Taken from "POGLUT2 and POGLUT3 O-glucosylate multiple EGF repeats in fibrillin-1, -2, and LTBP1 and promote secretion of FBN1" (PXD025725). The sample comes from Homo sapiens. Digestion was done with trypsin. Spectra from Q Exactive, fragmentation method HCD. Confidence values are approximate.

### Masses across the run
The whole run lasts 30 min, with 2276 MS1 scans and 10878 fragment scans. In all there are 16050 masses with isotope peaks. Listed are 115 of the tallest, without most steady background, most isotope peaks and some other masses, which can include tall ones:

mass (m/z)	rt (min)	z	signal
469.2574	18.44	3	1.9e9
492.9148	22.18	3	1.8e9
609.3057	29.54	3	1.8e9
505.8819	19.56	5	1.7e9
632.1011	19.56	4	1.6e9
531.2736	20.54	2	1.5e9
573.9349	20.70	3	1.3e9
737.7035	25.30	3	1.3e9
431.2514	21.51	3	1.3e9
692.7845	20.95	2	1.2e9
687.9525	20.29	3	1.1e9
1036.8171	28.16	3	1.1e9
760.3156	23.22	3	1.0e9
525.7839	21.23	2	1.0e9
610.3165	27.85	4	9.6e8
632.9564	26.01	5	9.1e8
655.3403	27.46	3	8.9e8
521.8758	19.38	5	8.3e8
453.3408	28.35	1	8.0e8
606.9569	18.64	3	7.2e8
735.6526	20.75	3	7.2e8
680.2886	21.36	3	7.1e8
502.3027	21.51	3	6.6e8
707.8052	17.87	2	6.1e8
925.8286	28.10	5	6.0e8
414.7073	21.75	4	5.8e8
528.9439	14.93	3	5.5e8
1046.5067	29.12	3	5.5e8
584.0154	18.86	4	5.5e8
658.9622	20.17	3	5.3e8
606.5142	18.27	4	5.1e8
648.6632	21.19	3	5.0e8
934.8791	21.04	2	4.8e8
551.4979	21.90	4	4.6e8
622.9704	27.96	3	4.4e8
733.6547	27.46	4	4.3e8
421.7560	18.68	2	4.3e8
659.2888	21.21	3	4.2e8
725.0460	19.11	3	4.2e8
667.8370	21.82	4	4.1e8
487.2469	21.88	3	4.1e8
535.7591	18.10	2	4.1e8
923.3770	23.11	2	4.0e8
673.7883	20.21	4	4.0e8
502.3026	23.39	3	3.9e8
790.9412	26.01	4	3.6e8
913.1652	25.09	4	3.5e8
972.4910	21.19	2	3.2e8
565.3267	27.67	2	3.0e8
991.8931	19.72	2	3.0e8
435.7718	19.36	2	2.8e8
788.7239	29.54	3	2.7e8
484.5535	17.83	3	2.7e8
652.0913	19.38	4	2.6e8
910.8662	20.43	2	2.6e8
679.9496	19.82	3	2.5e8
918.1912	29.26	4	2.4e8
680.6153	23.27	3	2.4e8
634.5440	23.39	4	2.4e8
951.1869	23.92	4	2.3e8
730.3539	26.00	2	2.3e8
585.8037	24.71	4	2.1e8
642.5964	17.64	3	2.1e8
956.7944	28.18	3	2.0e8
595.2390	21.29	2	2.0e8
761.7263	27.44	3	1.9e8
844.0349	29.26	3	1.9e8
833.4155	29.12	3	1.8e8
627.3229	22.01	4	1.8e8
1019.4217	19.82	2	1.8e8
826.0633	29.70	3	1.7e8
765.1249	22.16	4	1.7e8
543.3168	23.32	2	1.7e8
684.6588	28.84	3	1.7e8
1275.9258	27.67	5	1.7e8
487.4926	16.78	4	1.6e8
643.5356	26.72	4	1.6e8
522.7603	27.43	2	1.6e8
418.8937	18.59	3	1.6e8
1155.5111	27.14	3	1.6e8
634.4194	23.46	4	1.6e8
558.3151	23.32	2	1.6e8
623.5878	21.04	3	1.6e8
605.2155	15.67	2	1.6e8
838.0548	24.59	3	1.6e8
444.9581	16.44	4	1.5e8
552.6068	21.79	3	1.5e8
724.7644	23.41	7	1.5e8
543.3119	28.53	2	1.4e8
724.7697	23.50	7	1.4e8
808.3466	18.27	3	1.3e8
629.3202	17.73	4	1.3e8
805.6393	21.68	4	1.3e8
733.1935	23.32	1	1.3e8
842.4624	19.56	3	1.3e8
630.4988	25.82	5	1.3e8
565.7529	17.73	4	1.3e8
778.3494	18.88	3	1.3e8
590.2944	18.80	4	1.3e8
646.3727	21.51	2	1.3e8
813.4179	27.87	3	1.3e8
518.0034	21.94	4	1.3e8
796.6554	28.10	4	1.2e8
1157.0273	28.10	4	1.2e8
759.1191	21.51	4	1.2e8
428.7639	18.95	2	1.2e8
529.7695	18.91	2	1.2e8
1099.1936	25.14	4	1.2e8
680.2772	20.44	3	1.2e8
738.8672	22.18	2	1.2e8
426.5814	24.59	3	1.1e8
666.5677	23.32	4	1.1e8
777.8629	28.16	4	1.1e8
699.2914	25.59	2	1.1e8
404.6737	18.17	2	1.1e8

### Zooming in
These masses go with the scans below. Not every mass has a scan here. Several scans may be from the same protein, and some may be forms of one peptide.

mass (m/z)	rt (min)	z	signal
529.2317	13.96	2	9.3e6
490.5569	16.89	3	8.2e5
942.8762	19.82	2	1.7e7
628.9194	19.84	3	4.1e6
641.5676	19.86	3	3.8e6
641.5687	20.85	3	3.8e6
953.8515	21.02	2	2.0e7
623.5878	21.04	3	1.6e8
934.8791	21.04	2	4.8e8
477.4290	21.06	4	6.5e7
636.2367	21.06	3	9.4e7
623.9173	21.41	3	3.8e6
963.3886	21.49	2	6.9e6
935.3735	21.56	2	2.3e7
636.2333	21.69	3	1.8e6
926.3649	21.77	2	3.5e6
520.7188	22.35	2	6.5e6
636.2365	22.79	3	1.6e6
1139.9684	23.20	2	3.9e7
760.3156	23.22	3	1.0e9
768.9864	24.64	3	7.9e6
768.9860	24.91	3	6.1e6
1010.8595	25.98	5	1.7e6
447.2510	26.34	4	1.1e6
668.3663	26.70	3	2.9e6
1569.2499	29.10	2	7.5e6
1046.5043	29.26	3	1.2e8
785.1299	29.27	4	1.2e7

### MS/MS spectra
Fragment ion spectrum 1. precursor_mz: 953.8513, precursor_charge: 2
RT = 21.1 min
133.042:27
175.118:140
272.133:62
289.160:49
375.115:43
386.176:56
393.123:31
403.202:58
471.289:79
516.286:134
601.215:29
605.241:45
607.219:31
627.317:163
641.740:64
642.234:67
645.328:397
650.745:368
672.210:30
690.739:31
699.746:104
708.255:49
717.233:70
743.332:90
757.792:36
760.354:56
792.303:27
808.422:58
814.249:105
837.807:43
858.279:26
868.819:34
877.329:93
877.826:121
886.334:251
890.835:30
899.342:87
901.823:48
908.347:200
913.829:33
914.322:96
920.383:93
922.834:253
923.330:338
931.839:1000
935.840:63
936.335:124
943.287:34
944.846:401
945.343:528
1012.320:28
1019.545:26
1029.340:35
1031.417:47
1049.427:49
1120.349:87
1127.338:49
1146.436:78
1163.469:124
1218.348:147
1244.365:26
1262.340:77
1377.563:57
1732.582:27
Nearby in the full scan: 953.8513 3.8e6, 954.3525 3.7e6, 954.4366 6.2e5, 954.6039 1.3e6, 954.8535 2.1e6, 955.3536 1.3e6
Peptide: not identified

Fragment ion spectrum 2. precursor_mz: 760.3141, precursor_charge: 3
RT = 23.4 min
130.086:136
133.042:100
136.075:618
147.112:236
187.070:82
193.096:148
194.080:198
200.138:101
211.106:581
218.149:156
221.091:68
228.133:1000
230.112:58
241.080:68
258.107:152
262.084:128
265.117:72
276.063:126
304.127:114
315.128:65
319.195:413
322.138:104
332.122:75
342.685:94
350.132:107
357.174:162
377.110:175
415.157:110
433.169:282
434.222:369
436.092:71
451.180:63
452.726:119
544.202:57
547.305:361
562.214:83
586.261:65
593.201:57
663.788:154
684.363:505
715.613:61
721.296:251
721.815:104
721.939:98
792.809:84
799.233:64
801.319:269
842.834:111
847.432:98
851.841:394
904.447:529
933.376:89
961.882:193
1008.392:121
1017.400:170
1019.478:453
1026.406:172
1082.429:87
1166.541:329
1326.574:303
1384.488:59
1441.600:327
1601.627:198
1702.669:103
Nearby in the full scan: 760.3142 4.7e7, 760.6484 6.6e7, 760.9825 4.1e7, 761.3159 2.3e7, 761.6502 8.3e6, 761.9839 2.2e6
Peptide: VQEGYTC[+57.0215]DC[+57.0215]FDGYHLDTAK - almost certain, 99%
Protein: Latent-transforming growth factor beta-binding protein 1 (LTBP1, Q14766)
Labelled peaks: 130.086 (y1-NH3), 133.042 (Imm-C(cam)), 136.075 (Imm-Y), 147.112 (y1), 187.070 (internal-EG), 193.096 (internal-GY-CO), 200.138 (a2), 211.106 (b2-NH3), 218.149 (y2), 221.091 (internal-GY), 228.133 (b2), 230.112 (internal-QE-CO), 258.107 (internal-QE), 262.084 (internal-TC[+57.0215]), 265.117 (internal-YT), 276.063 (internal-C[+57.0215]D), 304.127 (internal-GYT-H2O), 315.128 (internal-QEG), 319.195 (y3), 322.138 (internal-GYT), 332.122 (internal-EGY-H2O), 342.685 (y6²⁺), 350.132 (internal-EGY), 357.174 (b3), 377.110 (internal-TC[+57.0215]D), 434.222 (y4), 436.092 (internal-C[+57.0215]DC[+57.0215]), 451.180 (internal-EGYT), 452.726 (y8²⁺), 547.305 (y5), 663.788 (y11²⁺), 684.363 (y6), 721.296 (y12²⁺), 792.809 (y13-NH3²⁺), 801.319 (y13²⁺), 842.834 (y14-H2O²⁺), 847.432 (y7), 851.841 (y14²⁺), 904.447 (y8), 933.376 (y15²⁺), 961.882 (y16²⁺), 1017.400 (y17-H2O²⁺), 1019.478 (y9), 1026.406 (y17²⁺), 1166.541 (y10), 1326.574 (y11), 1441.600 (y12), 1601.627 (y13), 1702.669 (y14)

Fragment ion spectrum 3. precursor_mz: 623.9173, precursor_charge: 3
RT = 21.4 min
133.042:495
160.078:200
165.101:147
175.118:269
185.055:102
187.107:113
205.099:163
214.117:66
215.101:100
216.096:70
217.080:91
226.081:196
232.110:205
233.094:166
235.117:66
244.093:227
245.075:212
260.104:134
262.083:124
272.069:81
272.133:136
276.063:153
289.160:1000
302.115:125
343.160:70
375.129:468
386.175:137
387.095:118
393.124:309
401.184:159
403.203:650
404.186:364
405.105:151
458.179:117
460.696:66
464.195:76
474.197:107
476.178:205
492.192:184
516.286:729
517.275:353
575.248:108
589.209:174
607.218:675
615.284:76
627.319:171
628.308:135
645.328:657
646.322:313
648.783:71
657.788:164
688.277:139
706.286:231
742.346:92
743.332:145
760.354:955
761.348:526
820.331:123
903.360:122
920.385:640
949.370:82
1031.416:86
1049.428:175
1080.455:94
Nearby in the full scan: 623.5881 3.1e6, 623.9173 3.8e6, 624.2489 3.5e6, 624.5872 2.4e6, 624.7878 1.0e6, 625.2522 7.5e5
Peptide: MTC[+57.0215]VDVNEC[+57.0215]DELNNR with an M+1 precursor - more likely than not, 75%; MTC[+57.0215]VDVN[+0.9840]EC[+57.0215]DELNNR - less likely, 15%
Protein: Latent-transforming growth factor beta-binding protein 1 (LTBP1, Q14766)
Labelled peaks under the best match: 133.042 (Imm-C(cam)), 175.118 (y1), 187.107 (internal-VD-CO), 205.099 (a2), 214.117 (internal-VN), 215.101 (internal-VD), 216.096 (internal-NE-CO), 217.080 (internal-DE-CO), 226.081 (internal-NE-H2O), 232.110 (internal-C[+57.0215]V-CO), 233.094 (b2), 244.093 (internal-NE), 245.075 (internal-DE), 260.104 (internal-C[+57.0215]V), 262.083 (internal-TC[+57.0215]), 272.133 (y2-NH3), 276.063 (internal-C[+57.0215]D), 289.160 (y2), 343.160 (internal-VNE), 375.129 (internal-C[+57.0215]VD), 386.175 (y3-NH3), 387.095 (internal-EC[+57.0215]D-H2O), 393.124 (b3), 403.203 (y3), 405.105 (internal-EC[+57.0215]D), 460.696 (y7²⁺), 464.195 (a4), 474.197 (internal-C[+57.0215]VDV), 476.178 (internal-TC[+57.0215]VD), 492.192 (b4), 516.286 (y4), 589.209 (b5-H2O), 607.218 (b5), 627.319 (y5-H2O), 645.328 (y5), 688.277 (b6-H2O), 706.286 (b6), 742.346 (y6-H2O), 743.332 (y6-NH3), 760.354 (y6), 820.331 (b7), 903.360 (y7-NH3), 920.385 (y7), 949.370 (b8), 1031.416 (y8-H2O), 1049.428 (y8)

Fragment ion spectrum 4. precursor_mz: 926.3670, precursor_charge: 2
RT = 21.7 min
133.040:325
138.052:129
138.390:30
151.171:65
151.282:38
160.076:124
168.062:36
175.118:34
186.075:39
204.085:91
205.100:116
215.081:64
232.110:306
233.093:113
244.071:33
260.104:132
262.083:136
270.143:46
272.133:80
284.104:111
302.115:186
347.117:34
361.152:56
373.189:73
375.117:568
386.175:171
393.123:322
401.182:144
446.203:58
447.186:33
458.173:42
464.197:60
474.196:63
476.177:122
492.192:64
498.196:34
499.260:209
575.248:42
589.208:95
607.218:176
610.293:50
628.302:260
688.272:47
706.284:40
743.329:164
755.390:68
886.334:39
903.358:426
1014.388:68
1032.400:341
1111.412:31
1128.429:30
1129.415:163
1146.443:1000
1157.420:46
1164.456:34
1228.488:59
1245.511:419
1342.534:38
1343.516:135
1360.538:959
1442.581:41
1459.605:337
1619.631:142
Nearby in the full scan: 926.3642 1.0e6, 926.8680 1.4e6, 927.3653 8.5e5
Peptide: MTC[+57.0215]VDVNEC[+57.0215]DELNN[-17.0265]R - about even, 60%; MTC[+57.0215]VDVNEC[+57.0215]DELN[-17.0265]NR - less likely, 15%
Protein: Latent-transforming growth factor beta-binding protein 1 (LTBP1, Q14766), if the peptide is right
Labelled peaks under the best match: 175.118 (y1), 205.100 (a2), 215.081 (b2-H2O), 232.110 (internal-C[+57.0215]V-CO), 233.093 (b2), 244.071 (internal-TC[+57.0215]-H2O), 260.104 (internal-C[+57.0215]V), 262.083 (internal-TC[+57.0215]), 272.133 (y2), 361.152 (internal-TC[+57.0215]V), 375.117 (b3-H2O), 386.175 (y3), 393.123 (b3), 464.197 (a4), 474.196 (internal-C[+57.0215]VDV), 476.177 (internal-TC[+57.0215]VD), 492.192 (b4), 499.260 (y4), 589.208 (b5-H2O), 607.218 (b5), 610.293 (y5-H2O), 628.302 (y5), 688.272 (b6-H2O), 706.284 (b6), 743.329 (y6), 886.334 (y7-NH3), 903.358 (y7), 1014.388 (y8-H2O), 1032.400 (y8), 1128.429 (y9-H2O), 1129.415 (y9-NH3), 1146.443 (y9), 1228.488 (y10-NH3), 1245.511 (y10), 1342.534 (y11-H2O), 1343.516 (y11-NH3), 1360.538 (y11), 1442.581 (y12-NH3), 1459.605 (y12), 1619.631 (y13)

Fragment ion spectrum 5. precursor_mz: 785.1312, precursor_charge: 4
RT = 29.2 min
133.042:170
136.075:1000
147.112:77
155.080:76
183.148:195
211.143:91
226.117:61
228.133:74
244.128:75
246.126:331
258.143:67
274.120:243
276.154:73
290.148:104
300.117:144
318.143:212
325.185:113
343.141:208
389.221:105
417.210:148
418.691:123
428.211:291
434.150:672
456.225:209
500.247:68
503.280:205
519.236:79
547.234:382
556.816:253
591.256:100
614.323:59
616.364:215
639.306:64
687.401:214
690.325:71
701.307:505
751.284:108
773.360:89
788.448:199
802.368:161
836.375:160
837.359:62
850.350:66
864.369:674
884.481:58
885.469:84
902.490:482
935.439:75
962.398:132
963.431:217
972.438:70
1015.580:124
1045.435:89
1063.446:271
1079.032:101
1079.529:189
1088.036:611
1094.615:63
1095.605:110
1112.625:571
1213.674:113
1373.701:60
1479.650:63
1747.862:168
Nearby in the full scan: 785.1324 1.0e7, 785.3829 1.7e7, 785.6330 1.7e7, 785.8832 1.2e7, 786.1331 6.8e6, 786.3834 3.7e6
Peptide: C[+57.0215]LC[+57.0215]LPGYVPSDKPNYC[+57.0215]TPLNTALNLEK - almost certain, 99%
Protein: Latent-transforming growth factor beta-binding protein 1 (LTBP1, Q14766)
Labelled peaks: 133.042 (a1), 136.075 (Imm-Y), 147.112 (y1), 155.080 (internal-PG), 183.148 (internal-LP-CO), 211.143 (internal-LP), 228.133 (internal-LN), 244.128 (internal-DK), 246.126 (a2), 258.143 (y2-H2O), 274.120 (b2), 276.154 (y2), 300.117 (internal-PSD), 318.143 (internal-PGY), 325.185 (internal-PLN), 417.210 (internal-PGYV), 428.211 (internal-PSDK), 434.150 (b3), 503.280 (y4), 519.236 (a4), 547.234 (b4), 556.816 (y10²⁺), 616.364 (y5), 639.306 (internal-PSDKPN), 687.401 (y6), 701.307 (b6), 788.448 (y7), 836.375 (a7), 864.369 (b7), 884.481 (y8-H2O), 885.469 (y8-NH3), 902.490 (y8), 935.439 (a8), 963.431 (b8), 1015.580 (y9), 1079.032 (y19-H2O²⁺), 1079.529 (y19-NH3²⁺), 1088.036 (y19²⁺), 1094.615 (y10-H2O), 1095.605 (y10-NH3), 1112.625 (y10), 1213.674 (y11), 1373.701 (y12), 1747.862 (y15)

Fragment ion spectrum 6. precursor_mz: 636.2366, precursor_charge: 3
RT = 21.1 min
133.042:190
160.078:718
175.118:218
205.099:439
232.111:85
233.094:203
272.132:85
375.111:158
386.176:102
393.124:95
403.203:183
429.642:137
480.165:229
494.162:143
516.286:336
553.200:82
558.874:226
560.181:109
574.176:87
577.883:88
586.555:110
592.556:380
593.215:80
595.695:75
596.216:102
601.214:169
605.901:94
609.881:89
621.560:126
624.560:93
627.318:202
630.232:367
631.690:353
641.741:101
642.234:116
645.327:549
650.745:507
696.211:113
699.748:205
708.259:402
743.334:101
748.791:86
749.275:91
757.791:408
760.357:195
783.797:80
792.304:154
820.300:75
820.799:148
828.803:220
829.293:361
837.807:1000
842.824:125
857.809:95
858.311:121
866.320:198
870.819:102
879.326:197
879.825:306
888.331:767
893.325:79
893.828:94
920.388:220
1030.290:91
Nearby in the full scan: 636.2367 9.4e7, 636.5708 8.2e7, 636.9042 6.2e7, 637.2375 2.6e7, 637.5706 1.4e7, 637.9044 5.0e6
Peptide: unassigned

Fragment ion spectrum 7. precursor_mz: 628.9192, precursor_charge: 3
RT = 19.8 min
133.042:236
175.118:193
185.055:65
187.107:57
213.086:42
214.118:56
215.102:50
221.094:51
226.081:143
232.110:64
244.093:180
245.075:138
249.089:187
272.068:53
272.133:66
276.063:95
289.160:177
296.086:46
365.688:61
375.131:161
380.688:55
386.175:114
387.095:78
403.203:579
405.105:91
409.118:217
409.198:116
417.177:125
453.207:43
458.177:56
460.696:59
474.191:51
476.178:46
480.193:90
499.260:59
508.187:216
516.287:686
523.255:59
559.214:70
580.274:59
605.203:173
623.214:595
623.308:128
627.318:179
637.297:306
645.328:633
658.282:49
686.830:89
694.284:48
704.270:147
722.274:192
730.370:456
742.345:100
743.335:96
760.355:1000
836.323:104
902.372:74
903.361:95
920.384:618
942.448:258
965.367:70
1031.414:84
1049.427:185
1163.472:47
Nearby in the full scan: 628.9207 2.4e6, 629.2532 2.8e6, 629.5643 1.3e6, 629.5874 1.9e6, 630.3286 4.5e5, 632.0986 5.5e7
Peptide: M[+15.9949]TC[+57.0215]VDVNEC[+57.0215]DELNNR - almost certain, 99%
Protein: Latent-transforming growth factor beta-binding protein 1 (LTBP1, Q14766)
Labelled peaks: 133.042 (Imm-C(cam)), 175.118 (y1), 187.107 (internal-VD-CO), 214.118 (internal-VN), 215.102 (internal-VD), 221.094 (a2), 226.081 (internal-NE-H2O), 244.093 (internal-NE), 245.075 (internal-DE), 249.089 (b2), 272.133 (y2-NH3), 276.063 (internal-C[+57.0215]D), 289.160 (y2), 375.131 (internal-C[+57.0215]VD), 386.175 (y3-NH3), 387.095 (internal-EC[+57.0215]D-H2O), 403.203 (y3), 405.105 (internal-EC[+57.0215]D), 409.118 (b3), 460.696 (y7²⁺), 476.178 (internal-TC[+57.0215]VD), 480.193 (a4), 499.260 (y4-NH3), 508.187 (b4), 516.287 (y4), 559.214 (b5-CH4SO), 605.203 (b5-H2O), 623.214 (b5), 627.318 (y5-H2O), 645.328 (y5), 658.282 (b6-CH4SO), 704.270 (b6-H2O), 742.345 (y6-H2O), 743.335 (y6-NH3), 760.355 (y6), 836.323 (b7), 902.372 (y7-H2O), 903.361 (y7-NH3), 920.384 (y7), 965.367 (b8), 1031.414 (y8-H2O), 1049.427 (y8), 1163.472 (y9)

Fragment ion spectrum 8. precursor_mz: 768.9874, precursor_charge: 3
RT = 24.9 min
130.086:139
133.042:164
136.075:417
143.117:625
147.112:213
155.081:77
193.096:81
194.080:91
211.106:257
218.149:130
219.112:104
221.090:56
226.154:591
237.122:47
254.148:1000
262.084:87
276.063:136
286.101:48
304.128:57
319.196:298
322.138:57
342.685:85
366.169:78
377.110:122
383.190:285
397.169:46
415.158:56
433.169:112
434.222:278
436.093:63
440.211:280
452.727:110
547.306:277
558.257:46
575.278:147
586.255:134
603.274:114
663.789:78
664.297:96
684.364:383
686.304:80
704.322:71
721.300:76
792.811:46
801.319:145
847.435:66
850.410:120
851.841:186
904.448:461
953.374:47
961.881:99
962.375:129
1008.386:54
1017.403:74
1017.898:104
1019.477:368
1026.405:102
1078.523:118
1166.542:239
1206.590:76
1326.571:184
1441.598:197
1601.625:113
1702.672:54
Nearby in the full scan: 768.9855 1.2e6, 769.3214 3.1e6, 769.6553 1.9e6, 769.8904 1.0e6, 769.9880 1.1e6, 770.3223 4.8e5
Compared with scan 2, the neutral mass is about 26.02 Da heavier. Shared peaks include scan 2's y12, y12²⁺, y13, y13²⁺, y14, y14²⁺, y16²⁺ and y17²⁺. Shifted by that mass: scan 2's b2 to 254.148, b3 to 383.190.
Peptide: [+26.0157]-VQEGYTC[+57.0215]DC[+57.0215]FDGYHLDTAK - highly likely, 85%
Protein: Latent-transforming growth factor beta-binding protein 1 (LTBP1, Q14766)
Labelled peaks: 130.086 (y1-NH3), 133.042 (Imm-C(cam)), 136.075 (Imm-Y), 147.112 (y1), 193.096 (internal-GY-CO), 218.149 (y2), 221.090 (internal-GY), 226.154 (a2), 237.122 (b2-NH3), 254.148 (b2), 262.084 (internal-TC[+57.0215]), 276.063 (internal-C[+57.0215]D), 304.128 (internal-GYT-H2O), 319.196 (y3), 322.138 (internal-GYT), 342.685 (y6²⁺), 377.110 (internal-TC[+57.0215]D), 383.190 (b3), 434.222 (y4), 436.093 (internal-C[+57.0215]DC[+57.0215]), 440.211 (b4), 452.727 (y8²⁺), 547.306 (y5), 575.278 (a5), 603.274 (b5), 663.789 (y11²⁺), 664.297 (y11²⁺ iso1), 684.364 (y6), 686.304 (b6-H2O), 704.322 (b6), 721.300 (y12²⁺), 792.811 (y13-NH3²⁺), 801.319 (y13²⁺), 851.841 (y14²⁺), 904.448 (y8), 953.374 (y16-NH3²⁺), 961.881 (y16²⁺), 962.375 (y16²⁺ iso1), 1017.403 (y17-H2O²⁺), 1017.898 (y17-NH3²⁺), 1019.477 (y9), 1026.405 (y17²⁺), 1166.542 (y10), 1326.571 (y11), 1441.598 (y12), 1601.625 (y13), 1702.672 (y14)

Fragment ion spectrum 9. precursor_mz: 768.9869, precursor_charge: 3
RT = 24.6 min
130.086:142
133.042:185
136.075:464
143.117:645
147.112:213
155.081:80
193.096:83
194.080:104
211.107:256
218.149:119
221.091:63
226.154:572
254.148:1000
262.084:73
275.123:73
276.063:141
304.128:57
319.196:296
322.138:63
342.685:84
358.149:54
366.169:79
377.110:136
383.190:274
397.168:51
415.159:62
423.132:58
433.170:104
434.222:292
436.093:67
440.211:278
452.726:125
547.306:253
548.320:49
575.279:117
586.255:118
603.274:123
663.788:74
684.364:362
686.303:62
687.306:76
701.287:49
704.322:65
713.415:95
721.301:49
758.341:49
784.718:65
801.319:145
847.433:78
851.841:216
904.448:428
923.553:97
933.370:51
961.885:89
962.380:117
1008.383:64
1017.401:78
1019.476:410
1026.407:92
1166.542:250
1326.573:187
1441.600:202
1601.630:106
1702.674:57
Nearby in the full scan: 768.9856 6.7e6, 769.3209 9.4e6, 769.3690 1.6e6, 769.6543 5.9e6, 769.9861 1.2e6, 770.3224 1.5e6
The same precursor as scan 8 and at about the same time. Shared peaks include scan 8's y12, y12²⁺, y13, y13²⁺, y14, y14²⁺, y16²⁺ and y17²⁺.
Peptide: [+26.0157]-VQEGYTC[+57.0215]DC[+57.0215]FDGYHLDTAK - highly likely, 90%
Protein: Latent-transforming growth factor beta-binding protein 1 (LTBP1, Q14766)
Labelled peaks: 130.086 (y1-NH3), 133.042 (Imm-C(cam)), 136.075 (Imm-Y), 147.112 (y1), 193.096 (internal-GY-CO), 218.149 (y2), 221.091 (internal-GY), 226.154 (a2), 254.148 (b2), 262.084 (internal-TC[+57.0215]), 276.063 (internal-C[+57.0215]D), 304.128 (internal-GYT-H2O), 319.196 (y3), 322.138 (internal-GYT), 342.685 (y6²⁺), 358.149 (internal-GYH), 377.110 (internal-TC[+57.0215]D), 383.190 (b3), 423.132 (internal-DC[+57.0215]F), 434.222 (y4), 436.093 (internal-C[+57.0215]DC[+57.0215]), 440.211 (b4), 452.726 (y8²⁺), 547.306 (y5), 575.279 (a5), 603.274 (b5), 663.788 (y11²⁺), 684.364 (y6), 704.322 (b6), 721.301 (y12²⁺), 801.319 (y13²⁺), 847.433 (y7), 851.841 (y14²⁺), 904.448 (y8), 933.370 (y15²⁺), 961.885 (y16²⁺), 962.380 (y16²⁺ iso1), 1017.401 (y17-H2O²⁺), 1019.476 (y9), 1026.407 (y17²⁺), 1166.542 (y10), 1326.573 (y11), 1441.600 (y12), 1601.630 (y13), 1702.674 (y14)

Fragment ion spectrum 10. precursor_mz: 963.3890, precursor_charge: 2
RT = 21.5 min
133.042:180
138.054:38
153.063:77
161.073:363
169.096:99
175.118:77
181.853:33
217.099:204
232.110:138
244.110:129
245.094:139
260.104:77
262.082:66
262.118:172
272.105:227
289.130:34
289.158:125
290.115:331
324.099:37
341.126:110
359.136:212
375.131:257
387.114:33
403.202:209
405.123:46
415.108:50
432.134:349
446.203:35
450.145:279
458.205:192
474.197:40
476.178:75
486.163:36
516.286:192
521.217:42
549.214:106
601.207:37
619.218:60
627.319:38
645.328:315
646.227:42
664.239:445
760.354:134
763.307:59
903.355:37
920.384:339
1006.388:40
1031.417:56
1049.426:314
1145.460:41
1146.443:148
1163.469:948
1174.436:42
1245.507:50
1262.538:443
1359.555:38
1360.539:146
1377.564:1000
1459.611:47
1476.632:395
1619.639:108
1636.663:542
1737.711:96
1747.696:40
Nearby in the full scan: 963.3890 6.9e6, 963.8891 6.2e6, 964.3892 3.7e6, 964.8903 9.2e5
Compared with scan 7, this peptide measures about 41.03 Da heavier. Shared peaks include that scan's y2, y3, y4, y5, y6, y7, y8 and y9. Moved by the same mass: that scan's b2 to 290.115, b3 to 450.145, b4 to 549.214, b5 to 664.239, b8 to 1006.388.
Peptide: [+57.0215]-MTC[+57.0215]VDVNEC[+57.0215]DELNNR - more likely than not, 70%; M[+57.0215]TC[+57.0215]VDVNEC[+57.0215]DELNNR - less likely, 15%
Protein: Latent-transforming growth factor beta-binding protein 1 (LTBP1, Q14766)
Labelled peaks under the best match: 133.042 (Imm-C(cam)), 161.073 (a1), 175.118 (y1), 232.110 (internal-C[+57.0215]V-CO), 260.104 (internal-C[+57.0215]V), 262.082 (internal-TC[+57.0215]), 262.118 (a2), 272.105 (b2-H2O), 289.158 (y2), 290.115 (b2), 375.131 (internal-C[+57.0215]VD), 403.202 (y3), 432.134 (b3-H2O), 450.145 (b3), 474.197 (internal-C[+57.0215]VDV), 476.178 (internal-TC[+57.0215]VD), 516.286 (y4), 521.217 (a4), 549.214 (b4), 627.319 (y5-H2O), 645.328 (y5), 646.227 (b5-H2O), 664.239 (b5), 760.354 (y6), 763.307 (b6), 903.355 (y7-NH3), 920.384 (y7), 1006.388 (b8), 1031.417 (y8-H2O), 1049.426 (y8), 1145.460 (y9-H2O), 1146.443 (y9-NH3), 1163.469 (y9), 1245.507 (y10-NH3), 1262.538 (y10), 1359.555 (y11-H2O), 1360.539 (y11-NH3), 1377.564 (y11), 1459.611 (y12-NH3), 1476.632 (y12), 1619.639 (y13-NH3), 1636.663 (y13), 1737.711 (y14)

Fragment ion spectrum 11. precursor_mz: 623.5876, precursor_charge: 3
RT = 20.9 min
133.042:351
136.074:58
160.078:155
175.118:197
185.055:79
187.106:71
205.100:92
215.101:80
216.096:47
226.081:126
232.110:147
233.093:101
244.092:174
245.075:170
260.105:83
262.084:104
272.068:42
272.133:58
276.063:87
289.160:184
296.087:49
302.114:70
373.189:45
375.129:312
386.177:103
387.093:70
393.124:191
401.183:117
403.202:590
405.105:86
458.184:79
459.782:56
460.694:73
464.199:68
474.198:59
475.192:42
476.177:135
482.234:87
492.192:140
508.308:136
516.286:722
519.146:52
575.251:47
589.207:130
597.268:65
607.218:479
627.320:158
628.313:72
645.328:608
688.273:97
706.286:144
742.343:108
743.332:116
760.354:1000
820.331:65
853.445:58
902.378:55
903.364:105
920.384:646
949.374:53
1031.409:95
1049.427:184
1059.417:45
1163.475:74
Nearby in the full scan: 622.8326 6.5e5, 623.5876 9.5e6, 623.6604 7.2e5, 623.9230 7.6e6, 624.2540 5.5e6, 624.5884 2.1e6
Relative to scan 7, the neutral mass is about 15.99 Da lighter. Shared peaks include scan 7's y3, y4, y5, y6, y7, y7²⁺, y8 and y9. Shifted by that mass: that scan's b2 to 233.093, b3 to 393.124, b4 to 492.192, b5 to 607.218, b7 to 820.331.
Peptide: MTC[+57.0215]VDVNEC[+57.0215]DELNNR - almost certain, 99%
Protein: Latent-transforming growth factor beta-binding protein 1 (LTBP1, Q14766)
Labelled peaks: 133.042 (Imm-C(cam)), 175.118 (y1), 187.106 (internal-VD-CO), 205.100 (a2), 215.101 (internal-VD), 216.096 (internal-NE-CO), 226.081 (internal-NE-H2O), 232.110 (internal-C[+57.0215]V-CO), 233.093 (b2), 244.092 (internal-NE), 245.075 (internal-DE), 260.105 (internal-C[+57.0215]V), 262.084 (internal-TC[+57.0215]), 272.133 (y2-NH3), 276.063 (internal-C[+57.0215]D), 289.160 (y2), 375.129 (internal-C[+57.0215]VD), 386.177 (y3-NH3), 387.093 (internal-EC[+57.0215]D-H2O), 393.124 (b3), 403.202 (y3), 405.105 (internal-EC[+57.0215]D), 458.184 (internal-DVNE), 460.694 (y7²⁺), 464.199 (a4), 474.198 (internal-C[+57.0215]VDV), 476.177 (internal-TC[+57.0215]VD), 492.192 (b4), 516.286 (y4), 519.146 (internal-NEC[+57.0215]D), 589.207 (b5-H2O), 607.218 (b5), 627.320 (y5-H2O), 645.328 (y5), 688.273 (b6-H2O), 706.286 (b6), 742.343 (y6-H2O), 743.332 (y6-NH3), 760.354 (y6), 820.331 (b7), 902.378 (y7-H2O), 903.364 (y7-NH3), 920.384 (y7), 949.374 (b8), 1031.409 (y8-H2O), 1049.427 (y8), 1163.475 (y9)

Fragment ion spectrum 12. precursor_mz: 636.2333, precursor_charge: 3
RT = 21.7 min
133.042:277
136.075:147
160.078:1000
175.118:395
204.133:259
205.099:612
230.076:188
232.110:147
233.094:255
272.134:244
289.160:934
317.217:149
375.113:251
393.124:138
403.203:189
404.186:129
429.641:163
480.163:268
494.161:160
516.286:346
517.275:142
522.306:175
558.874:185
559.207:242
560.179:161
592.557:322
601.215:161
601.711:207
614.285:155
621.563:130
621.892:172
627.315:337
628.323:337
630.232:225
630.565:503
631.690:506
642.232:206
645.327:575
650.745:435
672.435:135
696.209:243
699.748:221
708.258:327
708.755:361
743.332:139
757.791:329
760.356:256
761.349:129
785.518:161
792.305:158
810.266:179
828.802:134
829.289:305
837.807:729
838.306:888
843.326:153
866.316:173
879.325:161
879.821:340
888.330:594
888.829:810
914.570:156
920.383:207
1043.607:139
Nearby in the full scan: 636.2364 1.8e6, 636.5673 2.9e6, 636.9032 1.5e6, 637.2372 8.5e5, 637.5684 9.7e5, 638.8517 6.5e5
Peptide: unassigned

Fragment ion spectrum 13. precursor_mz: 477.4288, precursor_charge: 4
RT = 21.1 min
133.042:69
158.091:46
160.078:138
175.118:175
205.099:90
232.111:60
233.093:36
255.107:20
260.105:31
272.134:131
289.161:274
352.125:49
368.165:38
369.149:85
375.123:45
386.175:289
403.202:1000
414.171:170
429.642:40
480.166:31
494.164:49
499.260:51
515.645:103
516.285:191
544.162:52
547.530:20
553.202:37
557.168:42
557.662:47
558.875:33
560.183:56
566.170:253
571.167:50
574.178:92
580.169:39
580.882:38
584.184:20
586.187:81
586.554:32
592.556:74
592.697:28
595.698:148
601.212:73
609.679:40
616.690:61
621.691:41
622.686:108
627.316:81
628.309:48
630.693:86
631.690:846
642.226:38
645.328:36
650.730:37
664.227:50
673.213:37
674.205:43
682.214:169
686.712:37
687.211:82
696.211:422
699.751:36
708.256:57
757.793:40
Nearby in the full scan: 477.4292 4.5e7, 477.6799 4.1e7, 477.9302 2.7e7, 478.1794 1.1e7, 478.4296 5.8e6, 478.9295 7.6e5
Against scan 11, the neutral mass is about 37.95 Da heavier. Shared peaks include scan 11's b2, y1, y2, y3, y4 and y5.
Peptide: MTC[+57.0215]VDVNEC[+57.0215]DELNNR + a calcium ion in place of two protons (+37.947 Da) (site open) - highly likely, 90%
Protein: Latent-transforming growth factor beta-binding protein 1 (LTBP1, Q14766)
Labelled peaks: 133.042 (Imm-C(cam)), 158.091 (y1-NH3), 175.118 (y1), 205.099 (a2), 232.111 (internal-C[+57.0215]V-CO), 233.093 (b2), 260.105 (internal-C[+57.0215]V), 272.134 (y2-NH3), 289.161 (y2), 386.175 (y3-NH3), 403.202 (y3), 499.260 (y4-NH3), 516.285 (y4), 592.697 (y9-NH3²⁺), 601.212 (y9²⁺), 627.316 (y5-H2O), 628.309 (y5-NH3), 642.226 (y10-NH3²⁺), 645.328 (y5), 699.751 (y11-NH3²⁺), 708.256 (y11²⁺), 757.793 (y12²⁺)

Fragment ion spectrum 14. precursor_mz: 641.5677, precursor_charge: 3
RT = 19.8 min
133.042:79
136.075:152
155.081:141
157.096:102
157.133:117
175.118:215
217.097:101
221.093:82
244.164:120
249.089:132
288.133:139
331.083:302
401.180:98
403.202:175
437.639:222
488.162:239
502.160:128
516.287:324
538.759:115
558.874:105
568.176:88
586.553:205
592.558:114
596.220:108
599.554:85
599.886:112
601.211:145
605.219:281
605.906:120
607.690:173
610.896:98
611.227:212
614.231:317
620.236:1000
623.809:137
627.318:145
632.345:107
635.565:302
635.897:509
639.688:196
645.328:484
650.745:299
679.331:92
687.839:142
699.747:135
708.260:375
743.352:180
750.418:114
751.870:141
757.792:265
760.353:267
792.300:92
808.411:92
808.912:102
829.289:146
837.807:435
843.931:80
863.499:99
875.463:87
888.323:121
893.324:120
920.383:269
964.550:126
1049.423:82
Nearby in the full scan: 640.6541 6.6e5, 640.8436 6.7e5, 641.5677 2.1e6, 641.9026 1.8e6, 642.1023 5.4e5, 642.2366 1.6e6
Peptide: not identified

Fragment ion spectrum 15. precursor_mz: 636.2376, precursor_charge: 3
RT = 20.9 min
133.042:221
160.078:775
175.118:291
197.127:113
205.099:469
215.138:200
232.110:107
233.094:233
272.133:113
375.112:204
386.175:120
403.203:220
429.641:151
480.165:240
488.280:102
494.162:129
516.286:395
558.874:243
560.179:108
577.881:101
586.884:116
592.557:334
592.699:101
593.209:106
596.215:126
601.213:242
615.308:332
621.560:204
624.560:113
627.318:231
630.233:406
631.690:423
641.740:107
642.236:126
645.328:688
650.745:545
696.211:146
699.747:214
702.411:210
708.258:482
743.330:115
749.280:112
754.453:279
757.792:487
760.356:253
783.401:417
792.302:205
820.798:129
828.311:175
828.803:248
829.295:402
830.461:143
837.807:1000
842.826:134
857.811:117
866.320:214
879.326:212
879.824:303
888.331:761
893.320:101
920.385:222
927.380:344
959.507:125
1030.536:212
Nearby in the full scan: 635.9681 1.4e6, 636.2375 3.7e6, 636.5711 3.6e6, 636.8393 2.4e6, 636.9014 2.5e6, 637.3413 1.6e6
The same neutral mass as scan 13, in a different charge state and at about the same time. Shared peaks include scan 13's b2, y1, y3, y4, y5, y9²⁺, y11²⁺ and y12²⁺.
Peptide: MTC[+57.0215]VDVNEC[+57.0215]DELNNR with a calcium ion in place of two protons (+37.947 Da) (unlocalised) - highly likely, 90%
Protein: Latent-transforming growth factor beta-binding protein 1 (LTBP1, Q14766)
Labelled peaks: 133.042 (Imm-C(cam)), 175.118 (y1), 205.099 (a2), 233.094 (b2), 272.133 (y2-NH3), 375.112 (b3-H2O), 386.175 (y3-NH3), 403.203 (y3), 516.286 (y4), 558.874 (y13³⁺), 592.557 (y14³⁺), 592.699 (y9-NH3²⁺), 601.213 (y9²⁺), 627.318 (y5-H2O), 630.233 (precursor-H2O³⁺), 641.740 (y10-H2O²⁺), 642.236 (y10-NH3²⁺), 645.328 (y5), 650.745 (y10²⁺), 699.747 (y11-NH3²⁺), 708.258 (y11²⁺), 743.330 (y6-NH3), 749.280 (y12-NH3²⁺), 757.792 (y12²⁺), 760.356 (y6), 828.803 (y13-H2O²⁺), 829.295 (y13-NH3²⁺), 837.807 (y13²⁺), 879.326 (y14-H2O²⁺), 879.824 (y14-NH3²⁺), 888.331 (y14²⁺), 920.385 (y7)

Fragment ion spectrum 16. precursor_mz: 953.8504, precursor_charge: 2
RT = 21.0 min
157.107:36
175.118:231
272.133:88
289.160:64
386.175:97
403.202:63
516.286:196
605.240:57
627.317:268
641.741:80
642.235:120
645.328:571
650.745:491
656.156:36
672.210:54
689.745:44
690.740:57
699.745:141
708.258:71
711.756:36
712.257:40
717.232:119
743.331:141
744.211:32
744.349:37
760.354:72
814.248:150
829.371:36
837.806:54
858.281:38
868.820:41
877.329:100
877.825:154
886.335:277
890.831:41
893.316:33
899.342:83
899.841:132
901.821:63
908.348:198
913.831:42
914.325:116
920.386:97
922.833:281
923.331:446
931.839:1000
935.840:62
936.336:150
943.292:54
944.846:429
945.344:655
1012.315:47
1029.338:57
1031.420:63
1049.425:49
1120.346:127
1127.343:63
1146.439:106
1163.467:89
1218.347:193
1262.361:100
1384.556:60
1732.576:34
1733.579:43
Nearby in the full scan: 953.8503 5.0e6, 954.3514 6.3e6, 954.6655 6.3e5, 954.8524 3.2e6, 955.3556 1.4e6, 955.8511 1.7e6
The same neutral mass as scan 13, at another charge and at about the same time. A modification may sit on another residue here, which would move the fragments between the two sites. The peaks in common include that scan's y1, y2, y3, y4, y5 and y11²⁺.
Peptide: MTC[+57.0215]VDVNEC[+57.0215]DELNNR and a calcium ion in place of two protons (+37.947 Da), position not fixed by the fragments - highly likely, 90%
Protein: Latent-transforming growth factor beta-binding protein 1 (LTBP1, Q14766)
Labelled peaks: 157.107 (y1-H2O), 175.118 (y1), 272.133 (y2-NH3), 289.160 (y2), 386.175 (y3-NH3), 403.202 (y3), 516.286 (y4), 627.317 (y5-H2O), 645.328 (y5), 699.745 (y11-NH3²⁺), 708.258 (y11²⁺), 743.331 (y6-NH3), 760.354 (y6), 837.806 (y13²⁺), 858.281 (b7), 920.386 (y7), 944.846 (precursor-H2O²⁺), 945.344 (precursor-NH3²⁺), 1031.420 (y8-H2O), 1049.425 (y8), 1146.439 (y9-NH3), 1163.467 (y9), 1262.361 (b10), 1732.576 (b14), 1733.579 (b14 iso1)

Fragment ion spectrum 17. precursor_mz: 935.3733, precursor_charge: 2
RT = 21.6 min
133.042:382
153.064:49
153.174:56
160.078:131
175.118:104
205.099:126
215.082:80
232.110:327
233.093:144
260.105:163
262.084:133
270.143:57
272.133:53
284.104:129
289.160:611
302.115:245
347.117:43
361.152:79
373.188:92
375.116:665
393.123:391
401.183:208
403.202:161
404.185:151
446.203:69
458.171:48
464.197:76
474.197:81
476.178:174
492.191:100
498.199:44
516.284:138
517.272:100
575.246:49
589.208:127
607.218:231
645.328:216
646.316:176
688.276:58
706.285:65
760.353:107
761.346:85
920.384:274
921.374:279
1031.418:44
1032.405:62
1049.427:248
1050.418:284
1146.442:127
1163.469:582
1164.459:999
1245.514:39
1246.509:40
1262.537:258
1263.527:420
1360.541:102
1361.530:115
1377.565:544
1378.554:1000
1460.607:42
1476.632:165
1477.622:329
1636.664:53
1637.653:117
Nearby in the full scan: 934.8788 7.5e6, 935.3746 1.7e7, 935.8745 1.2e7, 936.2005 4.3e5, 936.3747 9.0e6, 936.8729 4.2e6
Relative to scan 11, this peptide measures about 0.99 Da heavier. Recurring here: that scan's b2, b3, b4, b5, b6, y1 and y2. Shifted by that mass: that scan's y3 to 404.185, y4 to 517.272, y5 to 646.316, y6 to 761.346, y7 to 921.374.
Peptide: MTC[+57.0215]VDVNEC[+57.0215]DELN[+0.9840]NR - more likely than not, 80%; MTC[+57.0215]VDVN[+0.9840]EC[+57.0215]DELNNR - less likely, 20%
Protein: Latent-transforming growth factor beta-binding protein 1 (LTBP1, Q14766)
Labelled peaks under the best match: 133.042 (Imm-C(cam)), 175.118 (y1), 205.099 (a2), 215.082 (b2-H2O), 232.110 (internal-C[+57.0215]V-CO), 233.093 (b2), 260.105 (internal-C[+57.0215]V), 262.084 (internal-TC[+57.0215]), 272.133 (y2-NH3), 289.160 (y2), 361.152 (internal-TC[+57.0215]V), 375.116 (b3-H2O), 393.123 (b3), 404.185 (y3), 464.197 (a4), 476.178 (internal-TC[+57.0215]VD), 492.191 (b4), 517.272 (y4), 589.208 (b5-H2O), 607.218 (b5), 646.316 (y5), 688.276 (b6-H2O), 706.285 (b6), 761.346 (y6), 921.374 (y7), 1032.405 (y8-H2O), 1050.418 (y8), 1146.442 (y9-H2O), 1164.459 (y9), 1245.514 (y10-H2O), 1246.509 (y10-NH3), 1263.527 (y10), 1360.541 (y11-H2O), 1361.530 (y11-NH3), 1378.554 (y11), 1460.607 (y12-NH3), 1477.622 (y12), 1637.653 (y13)

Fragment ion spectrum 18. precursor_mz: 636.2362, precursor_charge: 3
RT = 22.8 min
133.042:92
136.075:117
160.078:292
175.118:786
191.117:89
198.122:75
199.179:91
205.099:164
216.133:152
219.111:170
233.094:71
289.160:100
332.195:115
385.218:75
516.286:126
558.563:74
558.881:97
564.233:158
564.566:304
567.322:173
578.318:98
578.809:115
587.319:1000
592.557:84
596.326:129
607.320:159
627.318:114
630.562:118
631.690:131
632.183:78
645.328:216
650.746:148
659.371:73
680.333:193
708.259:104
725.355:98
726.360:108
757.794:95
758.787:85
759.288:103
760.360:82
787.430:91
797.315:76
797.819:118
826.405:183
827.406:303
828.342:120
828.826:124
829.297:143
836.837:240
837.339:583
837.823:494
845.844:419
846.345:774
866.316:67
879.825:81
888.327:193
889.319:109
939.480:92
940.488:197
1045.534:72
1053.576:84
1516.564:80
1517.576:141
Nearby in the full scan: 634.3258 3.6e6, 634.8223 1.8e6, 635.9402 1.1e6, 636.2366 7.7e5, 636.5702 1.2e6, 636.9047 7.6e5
The same neutral mass as scan 16, in a different charge state, but 2 min later. A modification may sit on another residue here, which would move the fragments between the two sites. Shared peaks include that scan's y1, y2, y4, y5, y6 and y11²⁺.
Peptide: MTC[+57.0215]VDVNEC[+57.0215]DELNNR, carrying a calcium ion in place of two protons (+37.947 Da) at an undetermined site - highly likely, 90%
Protein: Latent-transforming growth factor beta-binding protein 1 (LTBP1, Q14766)
Labelled peaks: 133.042 (Imm-C(cam)), 175.118 (y1), 205.099 (a2), 233.094 (b2), 289.160 (y2), 516.286 (y4), 592.557 (y14³⁺), 627.318 (y5-H2O), 630.562 (precursor-NH3³⁺), 645.328 (y5), 650.746 (y10²⁺), 708.259 (y11²⁺), 757.794 (y12²⁺), 760.360 (y6), 829.297 (y13-NH3²⁺), 879.825 (y14-NH3²⁺), 888.327 (y14²⁺)

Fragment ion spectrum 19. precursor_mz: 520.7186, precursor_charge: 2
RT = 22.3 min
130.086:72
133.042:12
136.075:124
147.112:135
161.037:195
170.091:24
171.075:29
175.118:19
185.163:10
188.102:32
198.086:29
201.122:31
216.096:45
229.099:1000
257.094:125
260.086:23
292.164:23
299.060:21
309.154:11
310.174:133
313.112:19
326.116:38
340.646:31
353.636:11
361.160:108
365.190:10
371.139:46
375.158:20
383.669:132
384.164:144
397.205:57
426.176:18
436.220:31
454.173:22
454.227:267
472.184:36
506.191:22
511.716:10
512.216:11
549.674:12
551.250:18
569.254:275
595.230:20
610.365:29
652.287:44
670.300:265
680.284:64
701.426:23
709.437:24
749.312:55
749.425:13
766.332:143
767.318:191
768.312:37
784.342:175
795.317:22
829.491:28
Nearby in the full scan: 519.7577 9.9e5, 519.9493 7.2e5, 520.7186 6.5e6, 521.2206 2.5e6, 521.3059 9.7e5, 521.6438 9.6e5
Peptide: none found

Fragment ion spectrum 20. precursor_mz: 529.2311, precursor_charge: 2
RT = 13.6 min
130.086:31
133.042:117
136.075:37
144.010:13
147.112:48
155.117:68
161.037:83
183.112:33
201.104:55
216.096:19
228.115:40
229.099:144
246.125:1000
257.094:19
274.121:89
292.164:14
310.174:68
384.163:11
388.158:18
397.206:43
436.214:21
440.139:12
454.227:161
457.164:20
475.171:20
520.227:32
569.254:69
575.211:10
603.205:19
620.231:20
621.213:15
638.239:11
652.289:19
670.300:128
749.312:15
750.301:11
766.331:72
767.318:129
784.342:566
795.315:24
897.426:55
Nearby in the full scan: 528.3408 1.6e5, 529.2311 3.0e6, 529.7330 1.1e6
Peptide: C[+57.0215]INTDGSYK - almost certain, 99%
Protein: Latent-transforming growth factor beta-binding protein 1 (LTBP1, Q14766)
Labelled peaks: 130.086 (y1-NH3), 133.042 (a1), 136.075 (Imm-Y), 147.112 (y1), 216.096 (internal-NT), 246.125 (a2), 274.121 (b2), 292.164 (y2-H2O), 310.174 (y2), 384.163 (y7-NH3²⁺), 388.158 (b3), 397.206 (y3), 436.214 (y4-H2O), 454.227 (y4), 520.227 (precursor-H2O²⁺), 569.254 (y5), 652.289 (y6-H2O), 670.300 (y6), 766.331 (y7-H2O), 767.318 (y7-NH3), 784.342 (y7), 897.426 (y8)

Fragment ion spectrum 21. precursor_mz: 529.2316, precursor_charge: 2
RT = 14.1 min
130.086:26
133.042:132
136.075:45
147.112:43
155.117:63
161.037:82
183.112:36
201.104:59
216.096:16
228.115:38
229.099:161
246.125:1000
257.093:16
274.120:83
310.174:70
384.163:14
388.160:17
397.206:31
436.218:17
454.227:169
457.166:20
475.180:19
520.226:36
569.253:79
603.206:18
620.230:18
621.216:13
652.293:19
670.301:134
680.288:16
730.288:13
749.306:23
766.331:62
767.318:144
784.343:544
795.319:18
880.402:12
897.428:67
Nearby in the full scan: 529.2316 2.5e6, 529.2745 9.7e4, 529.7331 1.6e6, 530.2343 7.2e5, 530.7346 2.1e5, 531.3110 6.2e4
The same precursor as scan 20 and at about the same time. Shared peaks include scan 20's y1, y2, y3, y4, y5, y6, y7 and y8.
Peptide: C[+57.0215]INTDGSYK - almost certain, 99%
Protein: Latent-transforming growth factor beta-binding protein 1 (LTBP1, Q14766)
Labelled peaks: 130.086 (y1-NH3), 133.042 (a1), 136.075 (Imm-Y), 147.112 (y1), 216.096 (internal-NT), 246.125 (a2), 274.120 (b2), 310.174 (y2), 384.163 (y7-NH3²⁺), 388.160 (b3), 397.206 (y3), 436.218 (y4-H2O), 454.227 (y4), 520.226 (precursor-H2O²⁺), 569.253 (y5), 652.293 (y6-H2O), 670.301 (y6), 766.331 (y7-H2O), 767.318 (y7-NH3), 784.343 (y7), 880.402 (y8-NH3), 897.428 (y8)

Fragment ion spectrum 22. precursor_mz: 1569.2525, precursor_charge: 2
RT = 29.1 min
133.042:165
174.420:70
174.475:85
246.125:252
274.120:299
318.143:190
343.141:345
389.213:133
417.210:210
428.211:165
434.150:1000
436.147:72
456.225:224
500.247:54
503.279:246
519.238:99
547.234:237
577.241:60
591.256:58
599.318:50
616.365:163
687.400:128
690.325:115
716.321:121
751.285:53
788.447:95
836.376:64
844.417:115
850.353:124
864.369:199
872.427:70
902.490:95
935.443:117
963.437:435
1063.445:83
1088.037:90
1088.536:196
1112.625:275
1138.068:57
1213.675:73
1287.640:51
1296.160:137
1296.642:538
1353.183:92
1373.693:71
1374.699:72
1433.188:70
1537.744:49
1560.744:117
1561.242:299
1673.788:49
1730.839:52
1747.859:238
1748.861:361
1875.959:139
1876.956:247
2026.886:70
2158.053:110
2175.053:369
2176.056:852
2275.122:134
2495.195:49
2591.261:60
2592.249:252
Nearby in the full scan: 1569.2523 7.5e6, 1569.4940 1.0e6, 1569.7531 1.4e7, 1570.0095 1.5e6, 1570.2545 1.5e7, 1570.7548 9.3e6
Same neutral mass as scan 5, at another charge and at about the same time. The peaks in common include that scan's y6, y7, y8, y10, y11, y12, y15 and y19²⁺.
Peptide: C[+57.0215]LC[+57.0215]LPGYVPSDKPNYC[+57.0215]TPLNTALNLEK - almost certain, 99%
Protein: Latent-transforming growth factor beta-binding protein 1 (LTBP1, Q14766)
Labelled peaks: 133.042 (a1), 246.125 (a2), 274.120 (b2), 318.143 (internal-PGY), 417.210 (internal-PGYV), 428.211 (internal-PSDK), 434.150 (b3), 503.279 (y4), 519.238 (a4), 547.234 (b4), 616.365 (y5), 687.400 (y6), 788.447 (y7), 836.376 (a7), 864.369 (b7), 902.490 (y8), 935.443 (a8), 963.437 (b8), 1088.037 (y19²⁺), 1088.536 (y19²⁺ iso1), 1112.625 (y10), 1213.675 (y11), 1373.693 (y12), 1374.699 (y12 iso1), 1560.744 (precursor-NH3²⁺), 1561.242 (precursor-NH3²⁺ iso1), 1730.839 (y15-NH3), 1747.859 (y15), 1748.861 (y15 iso1), 1875.959 (y16), 1876.956 (y16 iso1), 2158.053 (y19-NH3), 2175.053 (y19), 2176.056 (y19 iso1), 2591.261 (y23)

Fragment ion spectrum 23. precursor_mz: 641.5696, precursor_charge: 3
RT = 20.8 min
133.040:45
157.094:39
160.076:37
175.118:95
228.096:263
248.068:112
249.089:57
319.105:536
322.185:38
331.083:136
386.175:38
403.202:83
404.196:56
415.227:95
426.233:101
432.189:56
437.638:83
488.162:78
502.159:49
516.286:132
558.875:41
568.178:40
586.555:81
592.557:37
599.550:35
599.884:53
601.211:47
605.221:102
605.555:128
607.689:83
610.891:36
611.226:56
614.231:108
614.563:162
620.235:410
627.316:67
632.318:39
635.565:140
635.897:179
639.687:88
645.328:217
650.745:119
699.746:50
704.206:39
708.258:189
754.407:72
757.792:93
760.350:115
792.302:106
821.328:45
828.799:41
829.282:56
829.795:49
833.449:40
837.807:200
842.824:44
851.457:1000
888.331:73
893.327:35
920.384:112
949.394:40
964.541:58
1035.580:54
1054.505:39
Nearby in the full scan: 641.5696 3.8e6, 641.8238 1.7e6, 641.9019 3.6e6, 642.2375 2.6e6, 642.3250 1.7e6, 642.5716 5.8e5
Peptide: unassigned

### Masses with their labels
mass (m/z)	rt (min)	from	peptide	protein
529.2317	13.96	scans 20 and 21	C[+57.0215]INTDGSYK	LTBP1
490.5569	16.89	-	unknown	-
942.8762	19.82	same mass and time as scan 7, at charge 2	M[+15.9949]TC[+57.0215]VDVNEC[+57.0215]DELNNR	LTBP1
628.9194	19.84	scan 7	M[+15.9949]TC[+57.0215]VDVNEC[+57.0215]DELNNR	LTBP1
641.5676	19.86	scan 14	unknown	-
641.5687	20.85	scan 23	unknown	-
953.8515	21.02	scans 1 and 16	MTC[+57.0215]VDVNEC[+57.0215]DELNNR with a calcium ion in place of two protons (+37.947 Da); the site is not settled	LTBP1
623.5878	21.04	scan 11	MTC[+57.0215]VDVNEC[+57.0215]DELNNR	LTBP1
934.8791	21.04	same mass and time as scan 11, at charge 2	MTC[+57.0215]VDVNEC[+57.0215]DELNNR	LTBP1
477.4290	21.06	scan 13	MTC[+57.0215]VDVNEC[+57.0215]DELNNR + a calcium ion in place of two protons (+37.947 Da) (site open)	LTBP1
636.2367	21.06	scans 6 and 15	MTC[+57.0215]VDVNEC[+57.0215]DELNNR with a calcium ion in place of two protons (+37.947 Da); the site is not settled	LTBP1
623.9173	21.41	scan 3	MTC[+57.0215]VDVNEC[+57.0215]DELNNR with an M+1 precursor (modification uncertain)	LTBP1
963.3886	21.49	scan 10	[+57.0215]-MTC[+57.0215]VDVNEC[+57.0215]DELNNR (site uncertain)	LTBP1
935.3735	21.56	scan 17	MTC[+57.0215]VDVNEC[+57.0215]DELN[+0.9840]NR (site uncertain)	LTBP1
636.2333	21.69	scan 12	unknown	-
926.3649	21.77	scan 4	MTC[+57.0215]VDVNEC[+57.0215]DELNN[-17.0265]R (uncertain)	LTBP1, if the peptide is right
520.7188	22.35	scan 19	unknown	-
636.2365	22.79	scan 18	MTC[+57.0215]VDVNEC[+57.0215]DELNNR and a calcium ion in place of two protons (+37.947 Da), position not fixed by the fragments	LTBP1
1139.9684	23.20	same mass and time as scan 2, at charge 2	VQEGYTC[+57.0215]DC[+57.0215]FDGYHLDTAK	LTBP1
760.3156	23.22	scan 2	VQEGYTC[+57.0215]DC[+57.0215]FDGYHLDTAK	LTBP1
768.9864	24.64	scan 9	[+26.0157]-VQEGYTC[+57.0215]DC[+57.0215]FDGYHLDTAK	LTBP1
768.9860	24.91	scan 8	[+26.0157]-VQEGYTC[+57.0215]DC[+57.0215]FDGYHLDTAK	LTBP1
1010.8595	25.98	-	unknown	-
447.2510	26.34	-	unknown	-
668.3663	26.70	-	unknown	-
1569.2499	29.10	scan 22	C[+57.0215]LC[+57.0215]LPGYVPSDKPNYC[+57.0215]TPLNTALNLEK	LTBP1
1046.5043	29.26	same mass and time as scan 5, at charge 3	C[+57.0215]LC[+57.0215]LPGYVPSDKPNYC[+57.0215]TPLNTALNLEK	LTBP1
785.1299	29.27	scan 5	C[+57.0215]LC[+57.0215]LPGYVPSDKPNYC[+57.0215]TPLNTALNLEK	LTBP1

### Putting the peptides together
- Scans 2, 3, 5, 7, 8, 9, 10, 11, 13, 15, 16, 17, 18, 20, 21 and 22: 4 peptides of Latent-transforming growth factor beta-binding protein 1 (LTBP1, Q14766). These scans cover residues 1639-1672 and 1681-1716 of its 1721 residues. Scan 4 may belong here too.